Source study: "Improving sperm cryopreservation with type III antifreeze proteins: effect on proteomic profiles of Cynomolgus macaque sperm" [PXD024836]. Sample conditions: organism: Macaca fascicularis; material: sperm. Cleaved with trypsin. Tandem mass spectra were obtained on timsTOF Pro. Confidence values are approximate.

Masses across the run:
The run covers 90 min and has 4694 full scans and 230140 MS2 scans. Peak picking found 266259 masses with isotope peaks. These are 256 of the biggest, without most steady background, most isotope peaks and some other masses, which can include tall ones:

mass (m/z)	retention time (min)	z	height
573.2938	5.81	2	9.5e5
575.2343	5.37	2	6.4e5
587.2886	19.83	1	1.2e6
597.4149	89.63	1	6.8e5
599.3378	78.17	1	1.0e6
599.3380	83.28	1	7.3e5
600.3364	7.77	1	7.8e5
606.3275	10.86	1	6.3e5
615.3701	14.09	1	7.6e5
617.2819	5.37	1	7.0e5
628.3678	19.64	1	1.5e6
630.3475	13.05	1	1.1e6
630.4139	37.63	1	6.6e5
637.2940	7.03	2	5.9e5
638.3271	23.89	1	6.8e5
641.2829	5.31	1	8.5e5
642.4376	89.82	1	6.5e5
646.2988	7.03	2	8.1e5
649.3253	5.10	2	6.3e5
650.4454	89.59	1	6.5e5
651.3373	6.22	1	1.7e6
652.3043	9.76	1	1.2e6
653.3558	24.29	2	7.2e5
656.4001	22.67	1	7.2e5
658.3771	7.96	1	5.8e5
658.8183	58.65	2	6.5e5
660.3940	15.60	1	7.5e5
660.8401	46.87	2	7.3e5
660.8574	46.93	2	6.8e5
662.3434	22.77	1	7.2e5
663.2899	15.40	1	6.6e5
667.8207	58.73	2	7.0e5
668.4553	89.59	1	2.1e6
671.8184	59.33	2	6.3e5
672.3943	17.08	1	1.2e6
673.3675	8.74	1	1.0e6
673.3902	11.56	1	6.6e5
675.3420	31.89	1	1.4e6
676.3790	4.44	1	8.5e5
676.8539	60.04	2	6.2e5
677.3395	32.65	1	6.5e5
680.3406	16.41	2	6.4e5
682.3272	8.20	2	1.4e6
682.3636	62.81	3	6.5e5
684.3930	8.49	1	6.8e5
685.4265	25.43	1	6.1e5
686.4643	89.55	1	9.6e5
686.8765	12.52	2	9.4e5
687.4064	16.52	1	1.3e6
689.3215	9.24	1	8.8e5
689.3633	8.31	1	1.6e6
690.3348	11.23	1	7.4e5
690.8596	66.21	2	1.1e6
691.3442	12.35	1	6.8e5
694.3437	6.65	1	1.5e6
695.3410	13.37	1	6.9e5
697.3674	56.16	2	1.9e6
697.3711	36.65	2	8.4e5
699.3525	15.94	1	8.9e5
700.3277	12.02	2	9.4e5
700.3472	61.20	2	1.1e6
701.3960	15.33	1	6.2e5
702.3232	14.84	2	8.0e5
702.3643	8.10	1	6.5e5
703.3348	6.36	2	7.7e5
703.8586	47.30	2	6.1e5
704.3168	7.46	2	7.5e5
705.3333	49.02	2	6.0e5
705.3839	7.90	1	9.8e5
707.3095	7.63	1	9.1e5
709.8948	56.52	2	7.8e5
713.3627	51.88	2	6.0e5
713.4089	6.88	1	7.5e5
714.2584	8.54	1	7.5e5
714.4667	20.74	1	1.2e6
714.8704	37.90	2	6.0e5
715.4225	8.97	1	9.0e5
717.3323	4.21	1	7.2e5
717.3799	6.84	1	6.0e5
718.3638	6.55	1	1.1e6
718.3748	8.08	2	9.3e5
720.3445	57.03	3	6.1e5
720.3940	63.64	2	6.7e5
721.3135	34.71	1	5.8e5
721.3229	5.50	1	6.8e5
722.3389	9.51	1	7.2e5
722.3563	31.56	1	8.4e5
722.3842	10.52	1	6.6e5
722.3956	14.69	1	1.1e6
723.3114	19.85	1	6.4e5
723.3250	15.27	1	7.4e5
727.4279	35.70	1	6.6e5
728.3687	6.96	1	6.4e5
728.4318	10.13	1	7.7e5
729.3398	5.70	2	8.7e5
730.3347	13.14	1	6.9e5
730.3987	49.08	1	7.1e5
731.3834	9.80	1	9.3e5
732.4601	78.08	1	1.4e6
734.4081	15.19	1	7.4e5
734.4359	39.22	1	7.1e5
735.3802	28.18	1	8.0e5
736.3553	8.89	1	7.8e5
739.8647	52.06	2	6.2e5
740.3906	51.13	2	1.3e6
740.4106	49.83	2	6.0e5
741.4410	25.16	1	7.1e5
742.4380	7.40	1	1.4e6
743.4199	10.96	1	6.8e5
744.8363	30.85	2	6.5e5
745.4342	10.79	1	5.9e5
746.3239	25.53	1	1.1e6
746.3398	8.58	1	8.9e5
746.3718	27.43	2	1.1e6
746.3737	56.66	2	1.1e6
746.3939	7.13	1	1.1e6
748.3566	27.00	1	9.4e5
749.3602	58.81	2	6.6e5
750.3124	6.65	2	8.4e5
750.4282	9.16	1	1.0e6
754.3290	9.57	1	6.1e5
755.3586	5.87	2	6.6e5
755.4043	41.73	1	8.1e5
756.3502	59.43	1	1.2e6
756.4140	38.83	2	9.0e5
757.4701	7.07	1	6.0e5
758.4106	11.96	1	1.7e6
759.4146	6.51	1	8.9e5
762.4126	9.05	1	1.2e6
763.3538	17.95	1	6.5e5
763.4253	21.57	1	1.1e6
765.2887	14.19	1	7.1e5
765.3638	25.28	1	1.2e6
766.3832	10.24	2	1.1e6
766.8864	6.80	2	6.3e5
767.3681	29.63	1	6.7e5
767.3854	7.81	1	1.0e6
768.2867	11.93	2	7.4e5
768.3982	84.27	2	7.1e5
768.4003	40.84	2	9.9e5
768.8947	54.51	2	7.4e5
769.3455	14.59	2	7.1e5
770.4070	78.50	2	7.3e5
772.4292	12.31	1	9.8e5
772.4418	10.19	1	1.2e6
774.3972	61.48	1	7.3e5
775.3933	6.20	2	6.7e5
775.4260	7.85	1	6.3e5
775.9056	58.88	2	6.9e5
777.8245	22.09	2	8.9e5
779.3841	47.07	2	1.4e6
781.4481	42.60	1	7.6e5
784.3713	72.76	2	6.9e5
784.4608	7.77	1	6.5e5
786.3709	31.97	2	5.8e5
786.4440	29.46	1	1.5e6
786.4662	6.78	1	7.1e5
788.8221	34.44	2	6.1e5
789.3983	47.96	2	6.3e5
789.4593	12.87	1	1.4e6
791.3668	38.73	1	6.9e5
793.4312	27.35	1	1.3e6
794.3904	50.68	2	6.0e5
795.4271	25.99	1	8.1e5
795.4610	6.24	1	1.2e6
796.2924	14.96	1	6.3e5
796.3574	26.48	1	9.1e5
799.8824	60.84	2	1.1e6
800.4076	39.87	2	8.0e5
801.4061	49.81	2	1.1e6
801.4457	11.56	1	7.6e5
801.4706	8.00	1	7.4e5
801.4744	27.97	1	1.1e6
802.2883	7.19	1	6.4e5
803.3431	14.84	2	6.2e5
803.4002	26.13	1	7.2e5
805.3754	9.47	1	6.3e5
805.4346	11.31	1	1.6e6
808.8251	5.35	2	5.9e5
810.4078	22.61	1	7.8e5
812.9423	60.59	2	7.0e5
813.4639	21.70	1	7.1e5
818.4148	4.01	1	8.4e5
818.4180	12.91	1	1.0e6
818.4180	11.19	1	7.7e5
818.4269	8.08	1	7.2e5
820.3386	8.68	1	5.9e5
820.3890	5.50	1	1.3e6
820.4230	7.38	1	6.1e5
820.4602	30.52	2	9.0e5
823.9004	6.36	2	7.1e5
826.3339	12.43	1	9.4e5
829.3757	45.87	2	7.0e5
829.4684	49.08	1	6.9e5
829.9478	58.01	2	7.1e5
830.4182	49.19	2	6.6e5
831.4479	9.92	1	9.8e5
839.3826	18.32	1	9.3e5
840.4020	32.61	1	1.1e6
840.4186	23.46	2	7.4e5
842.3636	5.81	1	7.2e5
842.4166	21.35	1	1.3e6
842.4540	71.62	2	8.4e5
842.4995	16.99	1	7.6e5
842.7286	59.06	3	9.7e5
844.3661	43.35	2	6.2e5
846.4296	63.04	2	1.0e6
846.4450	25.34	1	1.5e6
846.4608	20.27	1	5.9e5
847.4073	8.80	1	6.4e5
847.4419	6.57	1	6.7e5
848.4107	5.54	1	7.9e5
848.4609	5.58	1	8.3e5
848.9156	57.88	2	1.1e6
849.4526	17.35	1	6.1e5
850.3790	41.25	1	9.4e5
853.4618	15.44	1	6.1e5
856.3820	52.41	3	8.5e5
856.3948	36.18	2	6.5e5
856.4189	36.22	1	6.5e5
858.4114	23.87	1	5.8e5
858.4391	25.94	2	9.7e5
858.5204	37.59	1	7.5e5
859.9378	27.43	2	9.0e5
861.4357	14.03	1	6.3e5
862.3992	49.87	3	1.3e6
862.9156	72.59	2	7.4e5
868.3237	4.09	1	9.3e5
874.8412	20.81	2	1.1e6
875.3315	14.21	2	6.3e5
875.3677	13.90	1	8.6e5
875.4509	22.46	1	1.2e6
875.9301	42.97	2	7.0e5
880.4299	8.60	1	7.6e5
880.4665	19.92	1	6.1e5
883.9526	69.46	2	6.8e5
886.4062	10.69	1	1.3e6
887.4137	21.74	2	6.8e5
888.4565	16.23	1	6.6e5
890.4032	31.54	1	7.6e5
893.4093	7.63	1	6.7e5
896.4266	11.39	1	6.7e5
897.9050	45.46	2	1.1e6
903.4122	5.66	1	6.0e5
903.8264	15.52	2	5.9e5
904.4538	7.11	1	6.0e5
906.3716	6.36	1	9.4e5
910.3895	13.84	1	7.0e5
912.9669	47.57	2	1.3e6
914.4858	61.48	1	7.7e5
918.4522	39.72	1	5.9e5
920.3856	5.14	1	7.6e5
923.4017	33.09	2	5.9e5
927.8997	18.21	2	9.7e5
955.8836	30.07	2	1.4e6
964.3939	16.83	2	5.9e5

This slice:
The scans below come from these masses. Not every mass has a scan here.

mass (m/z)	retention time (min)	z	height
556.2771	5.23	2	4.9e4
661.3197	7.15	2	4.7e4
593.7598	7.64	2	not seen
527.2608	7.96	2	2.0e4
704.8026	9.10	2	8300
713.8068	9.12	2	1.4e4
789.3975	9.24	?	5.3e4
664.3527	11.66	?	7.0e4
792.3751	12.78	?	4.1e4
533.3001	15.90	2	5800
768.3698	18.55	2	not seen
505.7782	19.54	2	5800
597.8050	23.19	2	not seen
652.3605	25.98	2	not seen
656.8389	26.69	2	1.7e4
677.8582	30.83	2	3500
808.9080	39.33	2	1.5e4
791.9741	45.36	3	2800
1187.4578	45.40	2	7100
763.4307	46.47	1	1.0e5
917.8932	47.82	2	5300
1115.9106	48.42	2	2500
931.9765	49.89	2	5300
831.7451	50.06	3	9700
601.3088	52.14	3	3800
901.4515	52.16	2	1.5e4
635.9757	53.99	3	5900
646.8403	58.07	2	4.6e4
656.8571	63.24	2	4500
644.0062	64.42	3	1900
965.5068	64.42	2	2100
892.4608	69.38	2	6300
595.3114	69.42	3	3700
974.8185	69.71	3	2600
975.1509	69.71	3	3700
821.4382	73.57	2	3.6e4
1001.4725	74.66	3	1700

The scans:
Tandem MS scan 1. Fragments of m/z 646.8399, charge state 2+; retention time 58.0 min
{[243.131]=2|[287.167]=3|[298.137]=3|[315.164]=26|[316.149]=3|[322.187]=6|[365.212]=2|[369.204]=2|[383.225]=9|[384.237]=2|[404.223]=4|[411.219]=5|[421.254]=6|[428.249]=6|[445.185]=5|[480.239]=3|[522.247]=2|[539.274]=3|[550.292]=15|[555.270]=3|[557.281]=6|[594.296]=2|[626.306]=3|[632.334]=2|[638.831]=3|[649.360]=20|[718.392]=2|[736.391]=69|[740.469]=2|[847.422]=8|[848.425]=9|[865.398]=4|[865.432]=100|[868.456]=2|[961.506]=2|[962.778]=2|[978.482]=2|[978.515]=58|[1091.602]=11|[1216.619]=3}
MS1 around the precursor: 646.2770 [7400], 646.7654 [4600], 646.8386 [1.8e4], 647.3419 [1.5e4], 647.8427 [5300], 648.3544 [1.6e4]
Assigned peaks:
243.131	int LE
287.167	a3
298.137	b3-NH3
315.164	b3
316.149	int ESV
322.187	y2
404.223	y3-NH3
411.219	b4-NH3
421.254	y3
428.249	b4
539.274	b5-H2O
550.292	y4
557.281	b5
626.306	b6-H2O
632.334	y5-NH3
649.360	y5
718.392	y6-H2O
736.391	y6
847.422	y7-H2O
865.432	y7
978.515	y8
1091.602	y9
Proposed peptide: SNLLESVEVFR (confident, 99%)

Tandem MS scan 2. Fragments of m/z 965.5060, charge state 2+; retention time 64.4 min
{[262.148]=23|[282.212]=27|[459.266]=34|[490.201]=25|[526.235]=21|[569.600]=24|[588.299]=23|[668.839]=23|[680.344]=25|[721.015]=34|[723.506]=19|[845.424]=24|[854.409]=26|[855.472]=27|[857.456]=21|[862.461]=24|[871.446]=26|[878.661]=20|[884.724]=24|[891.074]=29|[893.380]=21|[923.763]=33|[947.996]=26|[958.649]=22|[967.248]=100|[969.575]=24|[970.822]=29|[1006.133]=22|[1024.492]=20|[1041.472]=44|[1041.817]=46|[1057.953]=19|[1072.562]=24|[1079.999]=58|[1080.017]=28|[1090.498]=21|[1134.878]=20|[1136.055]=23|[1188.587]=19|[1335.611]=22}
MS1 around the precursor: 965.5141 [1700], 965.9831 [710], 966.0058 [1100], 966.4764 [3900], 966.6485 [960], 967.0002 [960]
Assigned peaks:
459.266	y4
588.299	y5
854.409	b8-NH3
871.446	b8
Proposed peptide: TVLQIDNSVTSALEGINR (possible, 60%)

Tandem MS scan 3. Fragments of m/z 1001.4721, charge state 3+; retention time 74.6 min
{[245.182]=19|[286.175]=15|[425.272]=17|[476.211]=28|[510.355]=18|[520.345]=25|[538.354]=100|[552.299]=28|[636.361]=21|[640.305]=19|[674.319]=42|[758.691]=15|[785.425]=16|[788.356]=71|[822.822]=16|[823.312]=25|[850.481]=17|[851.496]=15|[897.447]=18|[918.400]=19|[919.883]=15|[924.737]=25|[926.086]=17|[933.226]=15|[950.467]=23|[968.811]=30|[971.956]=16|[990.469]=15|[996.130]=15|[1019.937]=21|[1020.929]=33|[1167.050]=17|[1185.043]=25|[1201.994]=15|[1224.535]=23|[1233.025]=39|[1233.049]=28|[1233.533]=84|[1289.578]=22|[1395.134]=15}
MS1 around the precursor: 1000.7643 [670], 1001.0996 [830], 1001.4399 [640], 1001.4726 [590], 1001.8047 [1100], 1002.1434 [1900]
Assigned peaks:
425.272	b4
520.345	b5-H2O
538.354	b5
636.361	int PLLPSQ
674.319	y5
788.356	y6
822.822	y13++
850.481	b8
968.811	parent-H3PO4+++
1019.937	y17++
1224.535	y21-NH3++
1233.049	y21++
1289.578	y22++
Proposed peptide: ITPLLPSQNPSPLQTSMS(ph)LENPTWDR (unlikely, 25%); or ITPLLPSQNPSPLQTS(ph)MSLENPTWDR (unlikely, 10%); or ITPLLPSQNPS(ph)PLQTSMSLENPTWDR (unlikely, 10%); or ITPLLPSQNPSPLQT(ph)SMSLENPTWDR (unlikely, 10%)
The peaks do not settle the modification site.

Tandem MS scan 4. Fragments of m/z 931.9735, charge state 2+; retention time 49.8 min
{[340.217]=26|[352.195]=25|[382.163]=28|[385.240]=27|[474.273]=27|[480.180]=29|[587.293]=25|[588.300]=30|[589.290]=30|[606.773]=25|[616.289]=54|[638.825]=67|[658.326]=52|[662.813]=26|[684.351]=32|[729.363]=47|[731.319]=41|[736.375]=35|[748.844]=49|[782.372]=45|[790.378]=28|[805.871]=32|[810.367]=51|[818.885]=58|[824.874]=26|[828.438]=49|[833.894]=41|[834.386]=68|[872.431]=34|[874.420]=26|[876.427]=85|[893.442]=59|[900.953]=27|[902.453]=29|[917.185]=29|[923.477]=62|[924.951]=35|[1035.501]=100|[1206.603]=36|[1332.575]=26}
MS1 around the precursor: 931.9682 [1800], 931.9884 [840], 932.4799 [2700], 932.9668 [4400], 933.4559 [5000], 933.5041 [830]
Assigned peaks:
352.195	int HLT
385.240	b4
587.293	b6
638.825	y12++
790.378	y15++
810.367	y16-NH3++
818.885	y16++
828.438	b9
872.431	y8
1035.501	y9
Proposed peptide: IIGTSDAAVYHLTTDGTK (probable, 85%)

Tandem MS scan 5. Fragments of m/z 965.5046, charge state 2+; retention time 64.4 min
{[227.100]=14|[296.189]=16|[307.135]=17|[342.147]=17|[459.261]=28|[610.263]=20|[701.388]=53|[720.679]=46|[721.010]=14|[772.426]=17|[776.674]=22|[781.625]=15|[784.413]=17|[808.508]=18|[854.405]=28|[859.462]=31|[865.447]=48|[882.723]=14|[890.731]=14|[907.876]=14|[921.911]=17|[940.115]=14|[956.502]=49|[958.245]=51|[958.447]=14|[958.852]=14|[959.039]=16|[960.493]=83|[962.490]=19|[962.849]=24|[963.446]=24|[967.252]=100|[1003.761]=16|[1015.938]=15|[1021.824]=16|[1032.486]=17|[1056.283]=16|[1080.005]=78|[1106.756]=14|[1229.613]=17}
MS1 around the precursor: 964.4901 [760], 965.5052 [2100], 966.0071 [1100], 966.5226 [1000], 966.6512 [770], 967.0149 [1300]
Assigned peaks:
296.189	b3-H2O
459.261	y4
701.388	y6
772.426	y7
784.413	b7
854.405	b8-NH3
859.462	y8
865.447	y16++
956.502	parent-H2O++
960.493	y9
1229.613	b12
Proposed peptide: TVLQIDNSVTSALEGINR (probable, 90%)

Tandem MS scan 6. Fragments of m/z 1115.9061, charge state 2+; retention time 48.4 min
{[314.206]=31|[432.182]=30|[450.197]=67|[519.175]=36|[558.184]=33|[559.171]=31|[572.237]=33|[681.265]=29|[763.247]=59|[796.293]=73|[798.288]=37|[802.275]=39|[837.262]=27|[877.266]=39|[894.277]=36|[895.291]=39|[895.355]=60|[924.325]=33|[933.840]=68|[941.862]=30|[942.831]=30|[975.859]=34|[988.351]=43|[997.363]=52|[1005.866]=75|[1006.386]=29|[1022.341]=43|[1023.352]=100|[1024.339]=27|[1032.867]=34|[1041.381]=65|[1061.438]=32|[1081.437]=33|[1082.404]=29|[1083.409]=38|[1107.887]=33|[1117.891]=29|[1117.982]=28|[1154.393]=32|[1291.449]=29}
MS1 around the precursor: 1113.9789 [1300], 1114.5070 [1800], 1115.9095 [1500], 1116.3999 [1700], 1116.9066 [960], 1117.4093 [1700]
Assigned peaks:
432.182	y4-H2O
450.197	y4
519.175	b5
681.265	y6
763.247	b7
796.293	y7
877.266	b8-NH3
894.277	b8
895.355	y8
1022.341	b9
1081.437	y10
Proposed peptide: NADMSEDMQQDAVDC(cam)ATQAM (probable, 90%)

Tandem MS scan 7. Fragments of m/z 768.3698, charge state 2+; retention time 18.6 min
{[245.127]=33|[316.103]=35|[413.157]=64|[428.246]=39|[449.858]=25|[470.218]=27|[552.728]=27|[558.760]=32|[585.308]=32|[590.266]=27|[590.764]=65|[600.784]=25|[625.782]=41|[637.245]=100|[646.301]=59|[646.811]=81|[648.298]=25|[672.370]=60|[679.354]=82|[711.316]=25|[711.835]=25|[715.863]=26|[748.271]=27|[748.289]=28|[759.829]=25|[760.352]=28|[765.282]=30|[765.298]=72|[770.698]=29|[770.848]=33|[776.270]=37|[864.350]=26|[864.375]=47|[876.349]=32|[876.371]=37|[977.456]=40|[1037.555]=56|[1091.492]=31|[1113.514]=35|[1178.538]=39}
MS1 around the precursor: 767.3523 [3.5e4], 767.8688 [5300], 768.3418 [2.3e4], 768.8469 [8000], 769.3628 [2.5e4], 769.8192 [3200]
Assigned peaks:
245.127	b2
316.103	y2
413.157	y3
428.246	int ISNI
637.245	y5
646.301	y11++
672.370	b6
679.354	b12++
711.835	y12++
748.289	y6-NH3
765.298	y6
864.375	y7
977.456	y8
1091.492	y9
1178.538	y10
Proposed peptide: LMISNIVQHSPHC(cam) (confident, 99%)

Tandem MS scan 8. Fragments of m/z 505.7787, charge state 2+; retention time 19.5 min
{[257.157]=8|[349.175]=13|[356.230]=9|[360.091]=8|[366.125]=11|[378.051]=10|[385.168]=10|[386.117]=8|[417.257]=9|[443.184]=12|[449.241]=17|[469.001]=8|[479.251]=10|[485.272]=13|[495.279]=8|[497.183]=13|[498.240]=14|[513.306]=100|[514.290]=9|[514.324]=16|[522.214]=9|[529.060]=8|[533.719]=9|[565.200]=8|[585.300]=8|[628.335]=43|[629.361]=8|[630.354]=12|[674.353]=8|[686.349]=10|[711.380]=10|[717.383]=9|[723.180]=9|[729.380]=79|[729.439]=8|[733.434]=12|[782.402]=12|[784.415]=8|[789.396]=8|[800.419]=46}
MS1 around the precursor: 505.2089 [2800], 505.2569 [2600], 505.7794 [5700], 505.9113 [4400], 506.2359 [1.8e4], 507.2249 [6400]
Assigned peaks:
257.157	y4++
385.168	int PATD
449.241	y8++
498.240	b5
513.306	y4
628.335	y5
711.380	y6-H2O
729.380	y6
782.402	y7-H2O
800.419	y7
Proposed peptide: LPATDPLQR (confident, 99%)

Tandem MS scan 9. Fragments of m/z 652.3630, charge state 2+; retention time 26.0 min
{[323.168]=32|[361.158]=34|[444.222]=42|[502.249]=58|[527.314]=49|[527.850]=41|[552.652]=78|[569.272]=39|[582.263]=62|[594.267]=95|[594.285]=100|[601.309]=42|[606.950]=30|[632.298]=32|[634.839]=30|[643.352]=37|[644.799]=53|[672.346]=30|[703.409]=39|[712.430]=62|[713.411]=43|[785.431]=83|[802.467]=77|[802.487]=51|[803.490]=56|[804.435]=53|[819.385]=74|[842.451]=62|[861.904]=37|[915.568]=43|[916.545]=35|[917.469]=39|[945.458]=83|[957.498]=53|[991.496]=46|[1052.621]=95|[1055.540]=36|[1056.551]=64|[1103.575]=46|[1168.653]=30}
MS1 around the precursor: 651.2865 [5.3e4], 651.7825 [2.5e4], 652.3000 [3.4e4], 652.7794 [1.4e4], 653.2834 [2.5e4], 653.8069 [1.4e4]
Assigned peaks:
444.222	int VALC(cam)
502.249	b5
601.309	b6
643.352	parent-H2O++
672.346	b7
703.409	y6
785.431	b8
802.487	y7
915.568	y8
917.469	a9
945.458	b9
1052.621	y9
Proposed peptide: GGHHIVALC(cam)VLK (confident, 99%)

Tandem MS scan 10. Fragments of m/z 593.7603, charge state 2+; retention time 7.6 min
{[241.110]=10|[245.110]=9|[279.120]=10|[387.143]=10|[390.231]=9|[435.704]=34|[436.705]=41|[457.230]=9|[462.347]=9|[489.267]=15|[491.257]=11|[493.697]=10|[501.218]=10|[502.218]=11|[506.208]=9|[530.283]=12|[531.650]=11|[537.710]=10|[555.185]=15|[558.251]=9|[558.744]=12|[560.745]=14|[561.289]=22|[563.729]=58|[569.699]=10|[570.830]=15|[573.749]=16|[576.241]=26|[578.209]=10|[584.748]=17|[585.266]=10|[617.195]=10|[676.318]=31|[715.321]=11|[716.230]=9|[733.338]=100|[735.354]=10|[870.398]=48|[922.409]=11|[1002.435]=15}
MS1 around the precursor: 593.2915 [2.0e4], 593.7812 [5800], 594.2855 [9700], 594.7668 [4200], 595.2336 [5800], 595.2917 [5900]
Assigned peaks:
435.704	y8++
501.218	y9++
558.251	y10++
561.289	y5
584.748	parent-H2O++
585.266	parent-NH3++
676.318	y6
715.321	y7-H2O
733.338	y7
870.398	y8
Proposed peptide: ANMHGDETVGR (confident, 99%)

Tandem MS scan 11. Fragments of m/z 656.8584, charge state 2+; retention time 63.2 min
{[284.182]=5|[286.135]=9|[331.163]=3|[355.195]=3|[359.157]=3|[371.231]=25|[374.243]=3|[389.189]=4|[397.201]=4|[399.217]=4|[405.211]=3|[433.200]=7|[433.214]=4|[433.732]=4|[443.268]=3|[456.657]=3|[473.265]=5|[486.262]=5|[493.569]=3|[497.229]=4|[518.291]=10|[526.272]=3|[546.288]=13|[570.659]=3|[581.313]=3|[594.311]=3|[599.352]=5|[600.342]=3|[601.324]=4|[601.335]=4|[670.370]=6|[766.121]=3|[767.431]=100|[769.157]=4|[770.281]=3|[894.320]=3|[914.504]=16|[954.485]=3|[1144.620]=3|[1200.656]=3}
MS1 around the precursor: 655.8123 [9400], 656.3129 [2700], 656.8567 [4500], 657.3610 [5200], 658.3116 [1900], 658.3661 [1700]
Assigned peaks:
286.135	b3
371.231	y3
397.201	int PALD
399.217	b4
433.200	int GDLF
486.262	y4
518.291	a5
546.288	b5
599.352	y5
670.370	y6
767.431	y7
914.504	y8
Proposed peptide: IGDLFPALDVPR (probable, 90%)

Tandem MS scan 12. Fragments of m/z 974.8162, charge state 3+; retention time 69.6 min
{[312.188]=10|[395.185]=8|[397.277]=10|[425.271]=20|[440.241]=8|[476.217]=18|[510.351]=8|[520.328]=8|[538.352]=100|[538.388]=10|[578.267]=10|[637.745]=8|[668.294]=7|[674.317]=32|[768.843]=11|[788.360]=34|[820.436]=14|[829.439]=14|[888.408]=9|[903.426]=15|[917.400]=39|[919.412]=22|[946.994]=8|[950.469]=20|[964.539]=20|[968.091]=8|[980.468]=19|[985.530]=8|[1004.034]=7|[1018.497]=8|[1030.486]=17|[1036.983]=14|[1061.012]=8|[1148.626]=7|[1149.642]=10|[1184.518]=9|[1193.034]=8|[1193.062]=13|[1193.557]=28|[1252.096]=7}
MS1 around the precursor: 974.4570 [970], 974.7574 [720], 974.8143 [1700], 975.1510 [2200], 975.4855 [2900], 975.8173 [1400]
Assigned peaks:
312.188	b3
397.277	a4
425.271	b4
476.217	y3
538.352	b5
668.294	y11++
674.317	y5
788.360	y6
917.400	y7
964.539	b9
1030.486	y8
1036.983	y18++
1148.626	b11
1184.518	y21-NH3++
1193.062	y21++
1193.557	y21++ iso1
Proposed peptide: ITPLLPSQNPSPLQTSMSLENPTWDR (probable, 90%)

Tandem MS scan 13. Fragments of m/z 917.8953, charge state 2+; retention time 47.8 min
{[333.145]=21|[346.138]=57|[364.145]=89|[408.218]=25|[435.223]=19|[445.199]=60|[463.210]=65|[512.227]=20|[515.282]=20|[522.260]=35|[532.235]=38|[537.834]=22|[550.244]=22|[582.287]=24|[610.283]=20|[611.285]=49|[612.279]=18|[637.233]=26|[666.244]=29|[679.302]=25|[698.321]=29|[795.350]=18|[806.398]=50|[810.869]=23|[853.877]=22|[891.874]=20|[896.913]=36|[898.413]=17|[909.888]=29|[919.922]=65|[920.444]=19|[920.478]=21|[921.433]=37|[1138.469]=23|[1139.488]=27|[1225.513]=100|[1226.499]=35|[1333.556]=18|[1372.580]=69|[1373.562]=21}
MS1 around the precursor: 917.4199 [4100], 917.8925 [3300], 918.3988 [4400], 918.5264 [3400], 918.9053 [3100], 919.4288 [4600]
Assigned peaks:
346.138	b3-H2O
364.145	b3
408.218	y3
445.199	b4-H2O
463.210	b4
522.260	y4
532.235	y9-H2O++
582.287	a5
610.283	b5
679.302	b6-H2O
806.398	y7
921.433	y8
1138.469	y10
1225.513	y11
1372.580	y12
Proposed peptide: ESFVFSGC(cam)DGNLNNFK (probable, 90%)

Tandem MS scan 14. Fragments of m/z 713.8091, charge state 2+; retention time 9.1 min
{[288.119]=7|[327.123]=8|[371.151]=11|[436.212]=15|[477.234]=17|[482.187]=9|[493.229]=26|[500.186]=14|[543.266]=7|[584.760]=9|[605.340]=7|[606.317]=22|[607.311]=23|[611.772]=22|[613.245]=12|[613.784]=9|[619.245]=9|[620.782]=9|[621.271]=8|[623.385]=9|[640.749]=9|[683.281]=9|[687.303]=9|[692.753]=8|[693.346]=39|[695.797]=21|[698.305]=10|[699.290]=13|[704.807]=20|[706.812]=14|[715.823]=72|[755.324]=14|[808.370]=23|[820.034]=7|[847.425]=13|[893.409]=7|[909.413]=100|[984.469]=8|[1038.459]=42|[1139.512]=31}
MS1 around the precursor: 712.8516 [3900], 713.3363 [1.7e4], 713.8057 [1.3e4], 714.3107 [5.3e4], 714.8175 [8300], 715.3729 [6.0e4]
Assigned peaks:
288.119	b3
371.151	b4-H2O
436.212	y4
493.229	y5
500.186	b5-H2O
606.317	y6
611.772	y12-H2O++
619.245	b6
620.782	y12++
693.346	y7
704.807	parent-H2O++
808.370	y8
909.413	y9
1038.459	y10
1139.512	y11
Proposed peptide: DATTETDSLGSSSR (confident, 99%)

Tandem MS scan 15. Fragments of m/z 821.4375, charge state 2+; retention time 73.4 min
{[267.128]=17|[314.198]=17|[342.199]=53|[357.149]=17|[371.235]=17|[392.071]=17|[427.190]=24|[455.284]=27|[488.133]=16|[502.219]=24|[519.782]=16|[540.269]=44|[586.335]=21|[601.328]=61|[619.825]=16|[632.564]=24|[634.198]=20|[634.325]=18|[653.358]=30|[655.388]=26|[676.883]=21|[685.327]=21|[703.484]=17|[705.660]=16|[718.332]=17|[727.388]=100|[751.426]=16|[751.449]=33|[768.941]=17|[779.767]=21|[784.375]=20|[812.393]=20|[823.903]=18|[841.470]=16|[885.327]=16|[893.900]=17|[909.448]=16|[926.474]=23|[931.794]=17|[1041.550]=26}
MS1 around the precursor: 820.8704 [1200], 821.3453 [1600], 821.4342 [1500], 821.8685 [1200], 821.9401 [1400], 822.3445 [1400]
Assigned peaks:
342.199	b3
427.190	int NSPQ
455.284	b4
601.328	y5
727.388	b8
1041.550	b11
Proposed peptide: EVILSGGAINSPQLLM (possible, 60%)

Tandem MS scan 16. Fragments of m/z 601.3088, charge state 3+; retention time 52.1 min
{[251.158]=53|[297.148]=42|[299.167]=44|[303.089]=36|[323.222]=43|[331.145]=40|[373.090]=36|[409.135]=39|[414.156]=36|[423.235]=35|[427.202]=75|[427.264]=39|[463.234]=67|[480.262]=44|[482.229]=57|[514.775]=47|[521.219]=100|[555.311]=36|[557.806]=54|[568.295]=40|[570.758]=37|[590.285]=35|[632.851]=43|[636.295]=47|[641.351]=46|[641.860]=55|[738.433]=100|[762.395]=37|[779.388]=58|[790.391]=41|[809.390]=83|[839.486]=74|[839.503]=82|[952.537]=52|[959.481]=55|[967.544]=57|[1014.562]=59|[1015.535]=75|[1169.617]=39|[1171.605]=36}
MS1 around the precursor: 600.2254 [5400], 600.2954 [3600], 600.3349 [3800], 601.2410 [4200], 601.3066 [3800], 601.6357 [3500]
Assigned peaks:
521.219	b4
632.851	y11-NH3++
641.351	y11++
839.503	y7
967.544	y8
Proposed peptide: DEYLINSQTIEHIVK (possible, 60%)

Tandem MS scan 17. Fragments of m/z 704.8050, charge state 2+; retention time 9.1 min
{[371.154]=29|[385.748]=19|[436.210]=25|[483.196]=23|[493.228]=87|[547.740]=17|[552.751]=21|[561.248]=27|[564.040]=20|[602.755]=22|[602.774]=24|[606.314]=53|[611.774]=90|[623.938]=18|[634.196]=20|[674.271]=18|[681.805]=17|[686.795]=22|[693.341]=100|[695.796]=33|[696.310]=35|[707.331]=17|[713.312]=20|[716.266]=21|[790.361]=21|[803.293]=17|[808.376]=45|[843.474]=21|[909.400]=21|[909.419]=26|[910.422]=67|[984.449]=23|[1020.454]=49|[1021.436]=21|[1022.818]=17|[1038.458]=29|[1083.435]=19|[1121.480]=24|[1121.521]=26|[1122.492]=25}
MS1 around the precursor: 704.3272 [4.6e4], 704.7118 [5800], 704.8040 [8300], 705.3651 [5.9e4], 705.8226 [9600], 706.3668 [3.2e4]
Assigned peaks:
371.154	b4
436.210	y4
493.228	y5
552.751	y11-NH3++
561.248	y11++
602.774	y12-H2O++
606.314	y6
611.774	y12++
693.341	y7
695.796	parent-H2O++
696.310	parent-NH3++
716.266	b7
790.361	y8-H2O
803.293	b8
808.376	y8
909.419	y9
1020.454	y10-H2O
1021.436	y10-NH3
1038.458	y10
1121.521	y11
Proposed peptide: DATT(-h2o)ETDSLGSSSR (possible, 45%); or DATTE(-h2o)TDSLGSSSR (unlikely, 30%); or DAT(-h2o)TETDSLGSSSR (unlikely, 5%)
The peaks do not settle the modification site.

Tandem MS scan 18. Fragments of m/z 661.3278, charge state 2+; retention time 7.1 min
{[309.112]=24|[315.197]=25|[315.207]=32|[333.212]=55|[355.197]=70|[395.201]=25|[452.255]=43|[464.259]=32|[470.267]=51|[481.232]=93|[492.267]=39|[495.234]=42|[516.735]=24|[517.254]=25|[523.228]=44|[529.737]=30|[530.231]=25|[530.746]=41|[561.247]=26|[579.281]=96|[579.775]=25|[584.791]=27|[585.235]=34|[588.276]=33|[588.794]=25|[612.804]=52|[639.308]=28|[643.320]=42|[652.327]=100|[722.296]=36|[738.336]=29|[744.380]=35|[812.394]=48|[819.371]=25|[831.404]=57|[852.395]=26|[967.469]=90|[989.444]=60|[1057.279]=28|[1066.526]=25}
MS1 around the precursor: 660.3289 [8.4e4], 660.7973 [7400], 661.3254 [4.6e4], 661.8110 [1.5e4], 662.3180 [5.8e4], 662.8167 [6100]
Assigned peaks:
315.207	y3-H2O
333.212	y3
355.197	b4
395.201	int GTVH
452.255	y4-H2O
470.267	y4
495.234	b9++
529.737	b10-H2O++
579.281	b6
588.276	b11++
612.804	y11++
639.308	y5-NH3
652.327	parent-H2O++
812.394	y7-H2O
852.395	b8
967.469	y8
989.444	b9
1066.526	y9
Proposed peptide: PGTVHSSWHSVK (confident, 99%)

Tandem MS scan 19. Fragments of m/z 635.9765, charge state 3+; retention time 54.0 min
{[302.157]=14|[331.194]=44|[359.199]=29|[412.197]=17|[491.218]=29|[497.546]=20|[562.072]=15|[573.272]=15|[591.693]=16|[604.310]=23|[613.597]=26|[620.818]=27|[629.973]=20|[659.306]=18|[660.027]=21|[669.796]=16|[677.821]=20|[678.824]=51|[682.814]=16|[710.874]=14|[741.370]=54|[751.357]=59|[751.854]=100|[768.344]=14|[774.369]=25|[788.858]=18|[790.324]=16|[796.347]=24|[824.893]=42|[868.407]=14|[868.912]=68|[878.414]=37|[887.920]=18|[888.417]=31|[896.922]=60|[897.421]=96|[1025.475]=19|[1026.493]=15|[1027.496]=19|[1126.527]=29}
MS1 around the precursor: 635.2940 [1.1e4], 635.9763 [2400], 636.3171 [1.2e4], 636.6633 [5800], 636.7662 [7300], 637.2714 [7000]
Assigned peaks:
331.194	y3
491.218	y4
604.310	y5
629.973	parent-H2O+++
677.821	y11++
741.370	y6
751.357	y12++
751.854	y12++ iso1
824.893	y13++
868.407	y14++
878.414	y7
887.920	y15-H2O++
888.417	y15-NH3++
896.922	y15++
897.421	y15++ iso1
1025.475	y8
1126.527	y9
Proposed peptide: LGSFFDLTFHHLC(cam)PSK (confident, 99%)

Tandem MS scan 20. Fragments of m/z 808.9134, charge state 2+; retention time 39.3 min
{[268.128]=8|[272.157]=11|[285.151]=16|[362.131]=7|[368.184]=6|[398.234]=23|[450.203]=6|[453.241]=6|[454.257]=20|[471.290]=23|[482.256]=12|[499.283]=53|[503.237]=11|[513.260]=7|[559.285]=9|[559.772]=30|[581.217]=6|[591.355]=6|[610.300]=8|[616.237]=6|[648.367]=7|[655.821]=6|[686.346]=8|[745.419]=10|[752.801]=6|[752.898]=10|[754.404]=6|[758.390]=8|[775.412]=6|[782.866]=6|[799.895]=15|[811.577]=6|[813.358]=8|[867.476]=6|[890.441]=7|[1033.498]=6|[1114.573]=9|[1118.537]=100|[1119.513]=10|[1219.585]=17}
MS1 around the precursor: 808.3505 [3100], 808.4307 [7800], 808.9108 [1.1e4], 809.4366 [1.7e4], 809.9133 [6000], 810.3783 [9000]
Assigned peaks:
268.128	b3-NH3
272.157	y3-NH3
285.151	b3
398.234	b4
482.256	b5-NH3
499.283	b5
559.772	y11++
610.300	y12++
686.346	y14-H2O++
758.390	y8-NH3
775.412	y8
799.895	parent-H2O++
890.441	y9
1118.537	y11
1219.585	y12
Proposed peptide: NLGLTPMDQGSLTAAK (probable, 90%)

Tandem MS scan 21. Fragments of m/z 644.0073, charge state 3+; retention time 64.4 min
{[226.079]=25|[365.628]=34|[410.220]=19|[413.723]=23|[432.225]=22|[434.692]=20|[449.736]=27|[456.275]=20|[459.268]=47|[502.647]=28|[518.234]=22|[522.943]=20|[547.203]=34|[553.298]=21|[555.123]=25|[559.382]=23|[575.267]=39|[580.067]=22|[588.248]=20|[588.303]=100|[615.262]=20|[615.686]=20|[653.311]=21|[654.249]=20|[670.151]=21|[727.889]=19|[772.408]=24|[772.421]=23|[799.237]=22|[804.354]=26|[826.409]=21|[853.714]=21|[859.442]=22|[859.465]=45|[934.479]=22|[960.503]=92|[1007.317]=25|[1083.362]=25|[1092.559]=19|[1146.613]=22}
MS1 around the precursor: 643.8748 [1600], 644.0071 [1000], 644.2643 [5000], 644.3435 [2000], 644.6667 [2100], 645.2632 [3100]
Same neutral mass as scan 5, at another charge and at about the same time. Shared peaks include scan 5's y4, y7, y8 and y9.
Assigned peaks:
459.268	y4
588.303	y5
772.421	y7
859.465	y8
960.503	y9
1146.613	y11
Proposed peptide: TVLQIDNSVTSALEGINR (probable, 90%)

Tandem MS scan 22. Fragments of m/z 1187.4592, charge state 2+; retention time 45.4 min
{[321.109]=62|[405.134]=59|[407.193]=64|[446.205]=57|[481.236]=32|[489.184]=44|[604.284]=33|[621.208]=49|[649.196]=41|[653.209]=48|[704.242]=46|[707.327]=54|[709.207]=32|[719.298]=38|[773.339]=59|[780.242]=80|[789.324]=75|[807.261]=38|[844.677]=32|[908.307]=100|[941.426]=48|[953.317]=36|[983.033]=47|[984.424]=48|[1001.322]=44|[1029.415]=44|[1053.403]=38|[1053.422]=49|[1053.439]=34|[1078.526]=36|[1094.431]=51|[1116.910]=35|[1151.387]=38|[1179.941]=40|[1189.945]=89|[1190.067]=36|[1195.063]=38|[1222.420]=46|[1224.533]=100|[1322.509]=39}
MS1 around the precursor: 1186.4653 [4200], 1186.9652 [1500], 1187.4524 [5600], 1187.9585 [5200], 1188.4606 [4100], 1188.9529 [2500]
Assigned peaks:
405.134	b4
407.193	y3
649.196	b6
707.327	y6
780.242	b7
789.324	y14-NH3++
908.307	b8
1053.439	y9
1094.431	y19++
1151.387	b10
1222.420	b11
Proposed peptide: ADMSEDMQQDAVDC(cam)ATQAMEK (probable, 85%)

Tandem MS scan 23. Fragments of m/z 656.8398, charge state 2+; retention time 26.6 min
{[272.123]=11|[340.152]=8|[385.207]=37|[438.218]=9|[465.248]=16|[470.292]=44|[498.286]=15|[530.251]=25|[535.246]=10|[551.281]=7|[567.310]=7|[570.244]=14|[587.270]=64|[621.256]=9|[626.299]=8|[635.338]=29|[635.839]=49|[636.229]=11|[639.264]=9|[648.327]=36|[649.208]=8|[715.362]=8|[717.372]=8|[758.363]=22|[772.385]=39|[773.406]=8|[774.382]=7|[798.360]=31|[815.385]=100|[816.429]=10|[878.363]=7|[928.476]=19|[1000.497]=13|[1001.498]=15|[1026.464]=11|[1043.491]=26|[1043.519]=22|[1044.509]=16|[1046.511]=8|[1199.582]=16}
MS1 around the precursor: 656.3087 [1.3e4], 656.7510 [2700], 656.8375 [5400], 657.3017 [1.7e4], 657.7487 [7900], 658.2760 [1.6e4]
Assigned peaks:
272.123	int GVD
385.207	b4
470.292	a5
498.286	b5
530.251	y4
570.244	y5-NH3
587.270	y5
648.327	parent-NH3++
758.363	y6
798.360	y7-NH3
815.385	y7
928.476	y8
1026.464	y9-NH3
1043.519	y9
1199.582	y11
Proposed peptide: LGVDIGK(carb)GPEER (probable, 90%)

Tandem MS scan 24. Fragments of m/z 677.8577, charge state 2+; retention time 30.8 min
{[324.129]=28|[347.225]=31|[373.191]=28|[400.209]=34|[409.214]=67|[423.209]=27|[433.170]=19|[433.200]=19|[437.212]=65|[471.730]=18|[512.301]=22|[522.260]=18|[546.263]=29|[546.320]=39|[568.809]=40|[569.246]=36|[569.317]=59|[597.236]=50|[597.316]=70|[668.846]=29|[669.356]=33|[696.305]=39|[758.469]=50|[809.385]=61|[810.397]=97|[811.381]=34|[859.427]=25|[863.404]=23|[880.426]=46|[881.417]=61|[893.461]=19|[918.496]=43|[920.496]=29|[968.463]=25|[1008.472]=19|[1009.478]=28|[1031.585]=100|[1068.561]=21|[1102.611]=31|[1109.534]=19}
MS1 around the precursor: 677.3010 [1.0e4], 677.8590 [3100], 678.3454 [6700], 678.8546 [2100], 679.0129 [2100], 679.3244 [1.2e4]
Assigned peaks:
324.129	b3
347.225	y3
409.214	a4
437.212	b4
546.263	b10-H2O++
546.320	y5
569.246	a5
597.236	b5
668.846	parent-H2O++
669.356	parent-NH3++
696.305	b6
758.469	y7
809.385	b7
880.426	b8
918.496	y8
1008.472	b9
1031.585	y9
1102.611	y10
1109.534	b10
Proposed peptide: HDALC(cam)VLAQTVK (confident, 99%)

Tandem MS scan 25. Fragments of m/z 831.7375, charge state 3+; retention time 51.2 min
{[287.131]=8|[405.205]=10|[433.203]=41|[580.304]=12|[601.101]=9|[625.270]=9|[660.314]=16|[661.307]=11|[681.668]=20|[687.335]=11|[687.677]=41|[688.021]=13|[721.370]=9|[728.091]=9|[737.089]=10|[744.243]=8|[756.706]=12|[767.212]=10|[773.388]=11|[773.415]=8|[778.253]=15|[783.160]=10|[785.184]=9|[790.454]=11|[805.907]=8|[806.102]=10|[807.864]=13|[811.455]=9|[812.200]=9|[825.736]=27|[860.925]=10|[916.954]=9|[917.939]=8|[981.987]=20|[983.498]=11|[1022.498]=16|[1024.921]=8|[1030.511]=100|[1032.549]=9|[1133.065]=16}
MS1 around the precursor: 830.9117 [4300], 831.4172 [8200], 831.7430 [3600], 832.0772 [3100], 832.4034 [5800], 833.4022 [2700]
Assigned peaks: none
Proposed peptide: not identified

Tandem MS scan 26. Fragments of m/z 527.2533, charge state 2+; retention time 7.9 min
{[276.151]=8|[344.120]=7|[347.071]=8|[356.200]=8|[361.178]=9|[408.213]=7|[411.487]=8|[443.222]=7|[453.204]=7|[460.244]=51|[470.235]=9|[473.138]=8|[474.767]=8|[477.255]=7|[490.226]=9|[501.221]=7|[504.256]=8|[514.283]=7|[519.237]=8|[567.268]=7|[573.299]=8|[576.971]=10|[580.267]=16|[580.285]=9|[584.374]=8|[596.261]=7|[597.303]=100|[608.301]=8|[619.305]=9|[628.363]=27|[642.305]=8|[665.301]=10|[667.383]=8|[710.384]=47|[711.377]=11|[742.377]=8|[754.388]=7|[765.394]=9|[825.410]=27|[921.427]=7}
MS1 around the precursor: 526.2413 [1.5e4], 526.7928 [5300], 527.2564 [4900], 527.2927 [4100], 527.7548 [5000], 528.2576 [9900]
Assigned peaks:
361.178	y3
443.222	y4-NH3
460.244	y4
470.235	y8++
597.303	y5
710.384	y6
825.410	y7
Proposed peptide: NNDIHVADR (confident, 99%)

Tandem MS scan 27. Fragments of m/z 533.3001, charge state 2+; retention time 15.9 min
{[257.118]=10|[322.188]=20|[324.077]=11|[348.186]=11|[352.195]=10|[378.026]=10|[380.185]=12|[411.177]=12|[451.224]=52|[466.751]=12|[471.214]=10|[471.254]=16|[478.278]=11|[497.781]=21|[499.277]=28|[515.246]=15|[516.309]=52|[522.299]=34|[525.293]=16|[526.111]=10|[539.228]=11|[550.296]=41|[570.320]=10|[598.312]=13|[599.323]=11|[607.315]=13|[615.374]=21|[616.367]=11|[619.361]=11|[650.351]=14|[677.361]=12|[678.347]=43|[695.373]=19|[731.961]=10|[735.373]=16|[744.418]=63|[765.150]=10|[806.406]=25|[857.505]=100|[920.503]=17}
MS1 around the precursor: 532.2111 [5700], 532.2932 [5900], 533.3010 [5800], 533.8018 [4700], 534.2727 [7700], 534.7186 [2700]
Assigned peaks:
322.188	b3
451.224	b4
497.781	y8++
499.277	y4-NH3
516.309	y4
522.299	a5
550.296	b5
615.374	y5
650.351	a6
678.347	b6
744.418	y6
806.406	b7
857.505	y7
Proposed peptide: AHLEVQQLK (confident, 99%)

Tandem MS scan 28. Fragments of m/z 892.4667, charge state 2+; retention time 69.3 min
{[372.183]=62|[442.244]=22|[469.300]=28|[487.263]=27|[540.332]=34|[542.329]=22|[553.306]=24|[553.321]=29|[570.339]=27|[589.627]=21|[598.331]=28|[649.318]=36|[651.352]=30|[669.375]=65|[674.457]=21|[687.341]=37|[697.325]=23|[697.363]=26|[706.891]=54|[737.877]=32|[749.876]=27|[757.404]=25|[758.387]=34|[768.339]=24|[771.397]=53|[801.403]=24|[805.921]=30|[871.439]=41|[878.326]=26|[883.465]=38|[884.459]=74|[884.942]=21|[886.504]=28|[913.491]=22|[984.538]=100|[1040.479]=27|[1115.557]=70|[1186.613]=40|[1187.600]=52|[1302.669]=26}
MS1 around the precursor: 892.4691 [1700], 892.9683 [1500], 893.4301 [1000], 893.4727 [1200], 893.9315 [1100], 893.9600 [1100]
Assigned peaks:
372.183	b3
469.300	int IEIL
669.375	b6
697.325	b12-H2O++
706.891	y12++
757.404	y6
771.397	y13++
871.439	y7
883.465	parent-H2O++
913.491	b8
984.538	y8
1115.557	y9
1186.613	y10
Proposed peptide: EIEILAMLNHC(cam)SIIK (confident, 99%)

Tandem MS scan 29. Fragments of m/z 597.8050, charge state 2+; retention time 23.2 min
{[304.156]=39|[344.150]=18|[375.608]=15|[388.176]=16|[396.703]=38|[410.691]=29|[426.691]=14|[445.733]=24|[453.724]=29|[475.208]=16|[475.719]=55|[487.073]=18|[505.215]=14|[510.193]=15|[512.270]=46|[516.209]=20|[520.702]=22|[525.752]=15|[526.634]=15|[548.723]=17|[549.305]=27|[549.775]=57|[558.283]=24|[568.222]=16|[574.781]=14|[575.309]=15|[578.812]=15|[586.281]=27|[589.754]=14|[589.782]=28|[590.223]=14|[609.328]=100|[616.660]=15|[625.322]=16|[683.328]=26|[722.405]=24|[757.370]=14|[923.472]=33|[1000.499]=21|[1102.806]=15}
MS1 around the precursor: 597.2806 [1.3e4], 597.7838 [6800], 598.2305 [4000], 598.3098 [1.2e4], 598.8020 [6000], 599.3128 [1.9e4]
Assigned peaks:
558.283	a5
586.281	b5
609.328	y5
683.328	b6
722.405	y6
1000.499	y8
Proposed peptide: PPDYIPHEVK (possible, 60%)

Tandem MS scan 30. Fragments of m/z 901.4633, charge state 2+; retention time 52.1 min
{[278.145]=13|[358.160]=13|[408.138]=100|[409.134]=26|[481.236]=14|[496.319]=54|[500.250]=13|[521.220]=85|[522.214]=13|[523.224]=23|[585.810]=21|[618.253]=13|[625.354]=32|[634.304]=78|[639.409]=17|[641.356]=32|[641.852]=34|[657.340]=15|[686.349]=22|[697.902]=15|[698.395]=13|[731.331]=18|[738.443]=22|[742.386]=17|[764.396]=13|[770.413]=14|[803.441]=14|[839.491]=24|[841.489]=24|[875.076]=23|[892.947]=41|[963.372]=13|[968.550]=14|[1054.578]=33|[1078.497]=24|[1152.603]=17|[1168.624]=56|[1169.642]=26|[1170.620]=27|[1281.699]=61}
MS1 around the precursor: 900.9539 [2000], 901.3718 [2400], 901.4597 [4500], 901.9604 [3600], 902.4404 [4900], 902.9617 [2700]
Assigned peaks:
408.138	b3
481.236	int TIEH
496.319	y4
521.220	b4
625.354	y5
634.304	b5
641.356	y11++
641.852	y11++ iso1
697.902	y12++
738.443	y6
839.491	y7
892.947	parent-NH3++
1054.578	y9
1168.624	y10
1281.699	y11
Proposed peptide: DEYLINSQTIEHIVK (confident, 99%)

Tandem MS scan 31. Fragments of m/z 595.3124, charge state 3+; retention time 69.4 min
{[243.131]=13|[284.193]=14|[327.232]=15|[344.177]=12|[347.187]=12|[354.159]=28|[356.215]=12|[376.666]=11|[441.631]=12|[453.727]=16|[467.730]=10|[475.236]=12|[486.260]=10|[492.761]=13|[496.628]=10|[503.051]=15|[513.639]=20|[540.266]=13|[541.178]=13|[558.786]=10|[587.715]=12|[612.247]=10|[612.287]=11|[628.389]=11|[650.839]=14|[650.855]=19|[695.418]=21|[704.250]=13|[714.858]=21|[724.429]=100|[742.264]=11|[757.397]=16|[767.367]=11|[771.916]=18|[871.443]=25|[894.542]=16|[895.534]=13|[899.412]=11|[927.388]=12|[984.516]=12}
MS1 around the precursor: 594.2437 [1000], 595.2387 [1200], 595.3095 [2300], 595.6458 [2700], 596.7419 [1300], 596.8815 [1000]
Same neutral mass as scan 28, at another charge and at about the same time. Shared peaks include scan 28's y6, y7 and y8.
Assigned peaks:
243.131	b2
344.177	a3
354.159	b3-H2O
492.761	y8++
757.397	y6
871.443	y7
984.516	y8
Proposed peptide: EIEILAMLNHC(cam)SIIK (probable, 90%)

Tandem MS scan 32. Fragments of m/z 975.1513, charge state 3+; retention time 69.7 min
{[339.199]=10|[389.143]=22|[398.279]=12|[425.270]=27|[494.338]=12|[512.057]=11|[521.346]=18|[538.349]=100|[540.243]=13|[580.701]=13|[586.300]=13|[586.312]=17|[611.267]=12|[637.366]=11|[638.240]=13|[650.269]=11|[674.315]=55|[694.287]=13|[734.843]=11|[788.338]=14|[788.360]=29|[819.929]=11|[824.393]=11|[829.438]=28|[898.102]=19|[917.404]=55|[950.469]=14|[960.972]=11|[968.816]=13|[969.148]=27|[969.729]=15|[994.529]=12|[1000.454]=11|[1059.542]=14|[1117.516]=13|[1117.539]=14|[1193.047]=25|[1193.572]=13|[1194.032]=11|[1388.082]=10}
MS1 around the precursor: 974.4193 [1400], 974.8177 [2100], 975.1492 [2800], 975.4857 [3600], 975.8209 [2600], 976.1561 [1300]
Assigned peaks:
339.199	int PLQ
425.270	b4
538.349	b5
611.267	int PSQNPS
674.315	y5
788.360	y6
917.404	y7
968.816	parent-H2O+++
969.148	parent-NH3+++
1117.539	y9
1193.047	y21++
Proposed peptide: ITPLLPSQNPSPLQTSMSLENPTWDR at M+1 (possible, 60%)

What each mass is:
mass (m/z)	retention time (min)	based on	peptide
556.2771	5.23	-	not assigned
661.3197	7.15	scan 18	PGTVHSSWHSVK
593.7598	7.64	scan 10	ANMHGDETVGR
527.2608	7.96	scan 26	NNDIHVADR
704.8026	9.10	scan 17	DATT(-h2o)ETDSLGSSSR (site uncertain)
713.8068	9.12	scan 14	DATTETDSLGSSSR
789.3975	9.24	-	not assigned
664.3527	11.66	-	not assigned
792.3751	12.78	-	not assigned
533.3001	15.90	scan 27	AHLEVQQLK
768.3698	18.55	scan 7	LMISNIVQHSPHC(cam)
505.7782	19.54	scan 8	LPATDPLQR
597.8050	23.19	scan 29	PPDYIPHEVK (uncertain)
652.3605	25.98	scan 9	GGHHIVALC(cam)VLK
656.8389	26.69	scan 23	LGVDIGK(carb)GPEER
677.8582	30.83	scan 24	HDALC(cam)VLAQTVK
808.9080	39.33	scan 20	NLGLTPMDQGSLTAAK
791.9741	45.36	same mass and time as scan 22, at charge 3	ADMSEDMQQDAVDC(cam)ATQAMEK
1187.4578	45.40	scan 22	ADMSEDMQQDAVDC(cam)ATQAMEK
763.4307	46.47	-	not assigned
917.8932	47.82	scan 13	ESFVFSGC(cam)DGNLNNFK
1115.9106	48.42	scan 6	NADMSEDMQQDAVDC(cam)ATQAM
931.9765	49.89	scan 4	IIGTSDAAVYHLTTDGTK
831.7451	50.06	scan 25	not assigned
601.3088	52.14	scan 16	DEYLINSQTIEHIVK (uncertain)
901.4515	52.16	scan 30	DEYLINSQTIEHIVK
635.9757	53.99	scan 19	LGSFFDLTFHHLC(cam)PSK
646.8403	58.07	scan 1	SNLLESVEVFR
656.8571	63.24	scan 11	IGDLFPALDVPR
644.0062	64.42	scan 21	TVLQIDNSVTSALEGINR
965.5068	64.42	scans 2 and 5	TVLQIDNSVTSALEGINR
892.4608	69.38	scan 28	EIEILAMLNHC(cam)SIIK
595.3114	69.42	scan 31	EIEILAMLNHC(cam)SIIK
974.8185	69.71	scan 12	ITPLLPSQNPSPLQTSMSLENPTWDR
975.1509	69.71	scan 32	ITPLLPSQNPSPLQTSMSLENPTWDR at M+1 (uncertain)
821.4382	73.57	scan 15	EVILSGGAINSPQLLM (uncertain)
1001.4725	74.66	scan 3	ITPLLPSQNPSPLQTSMS(ph)LENPTWDR (only a guess)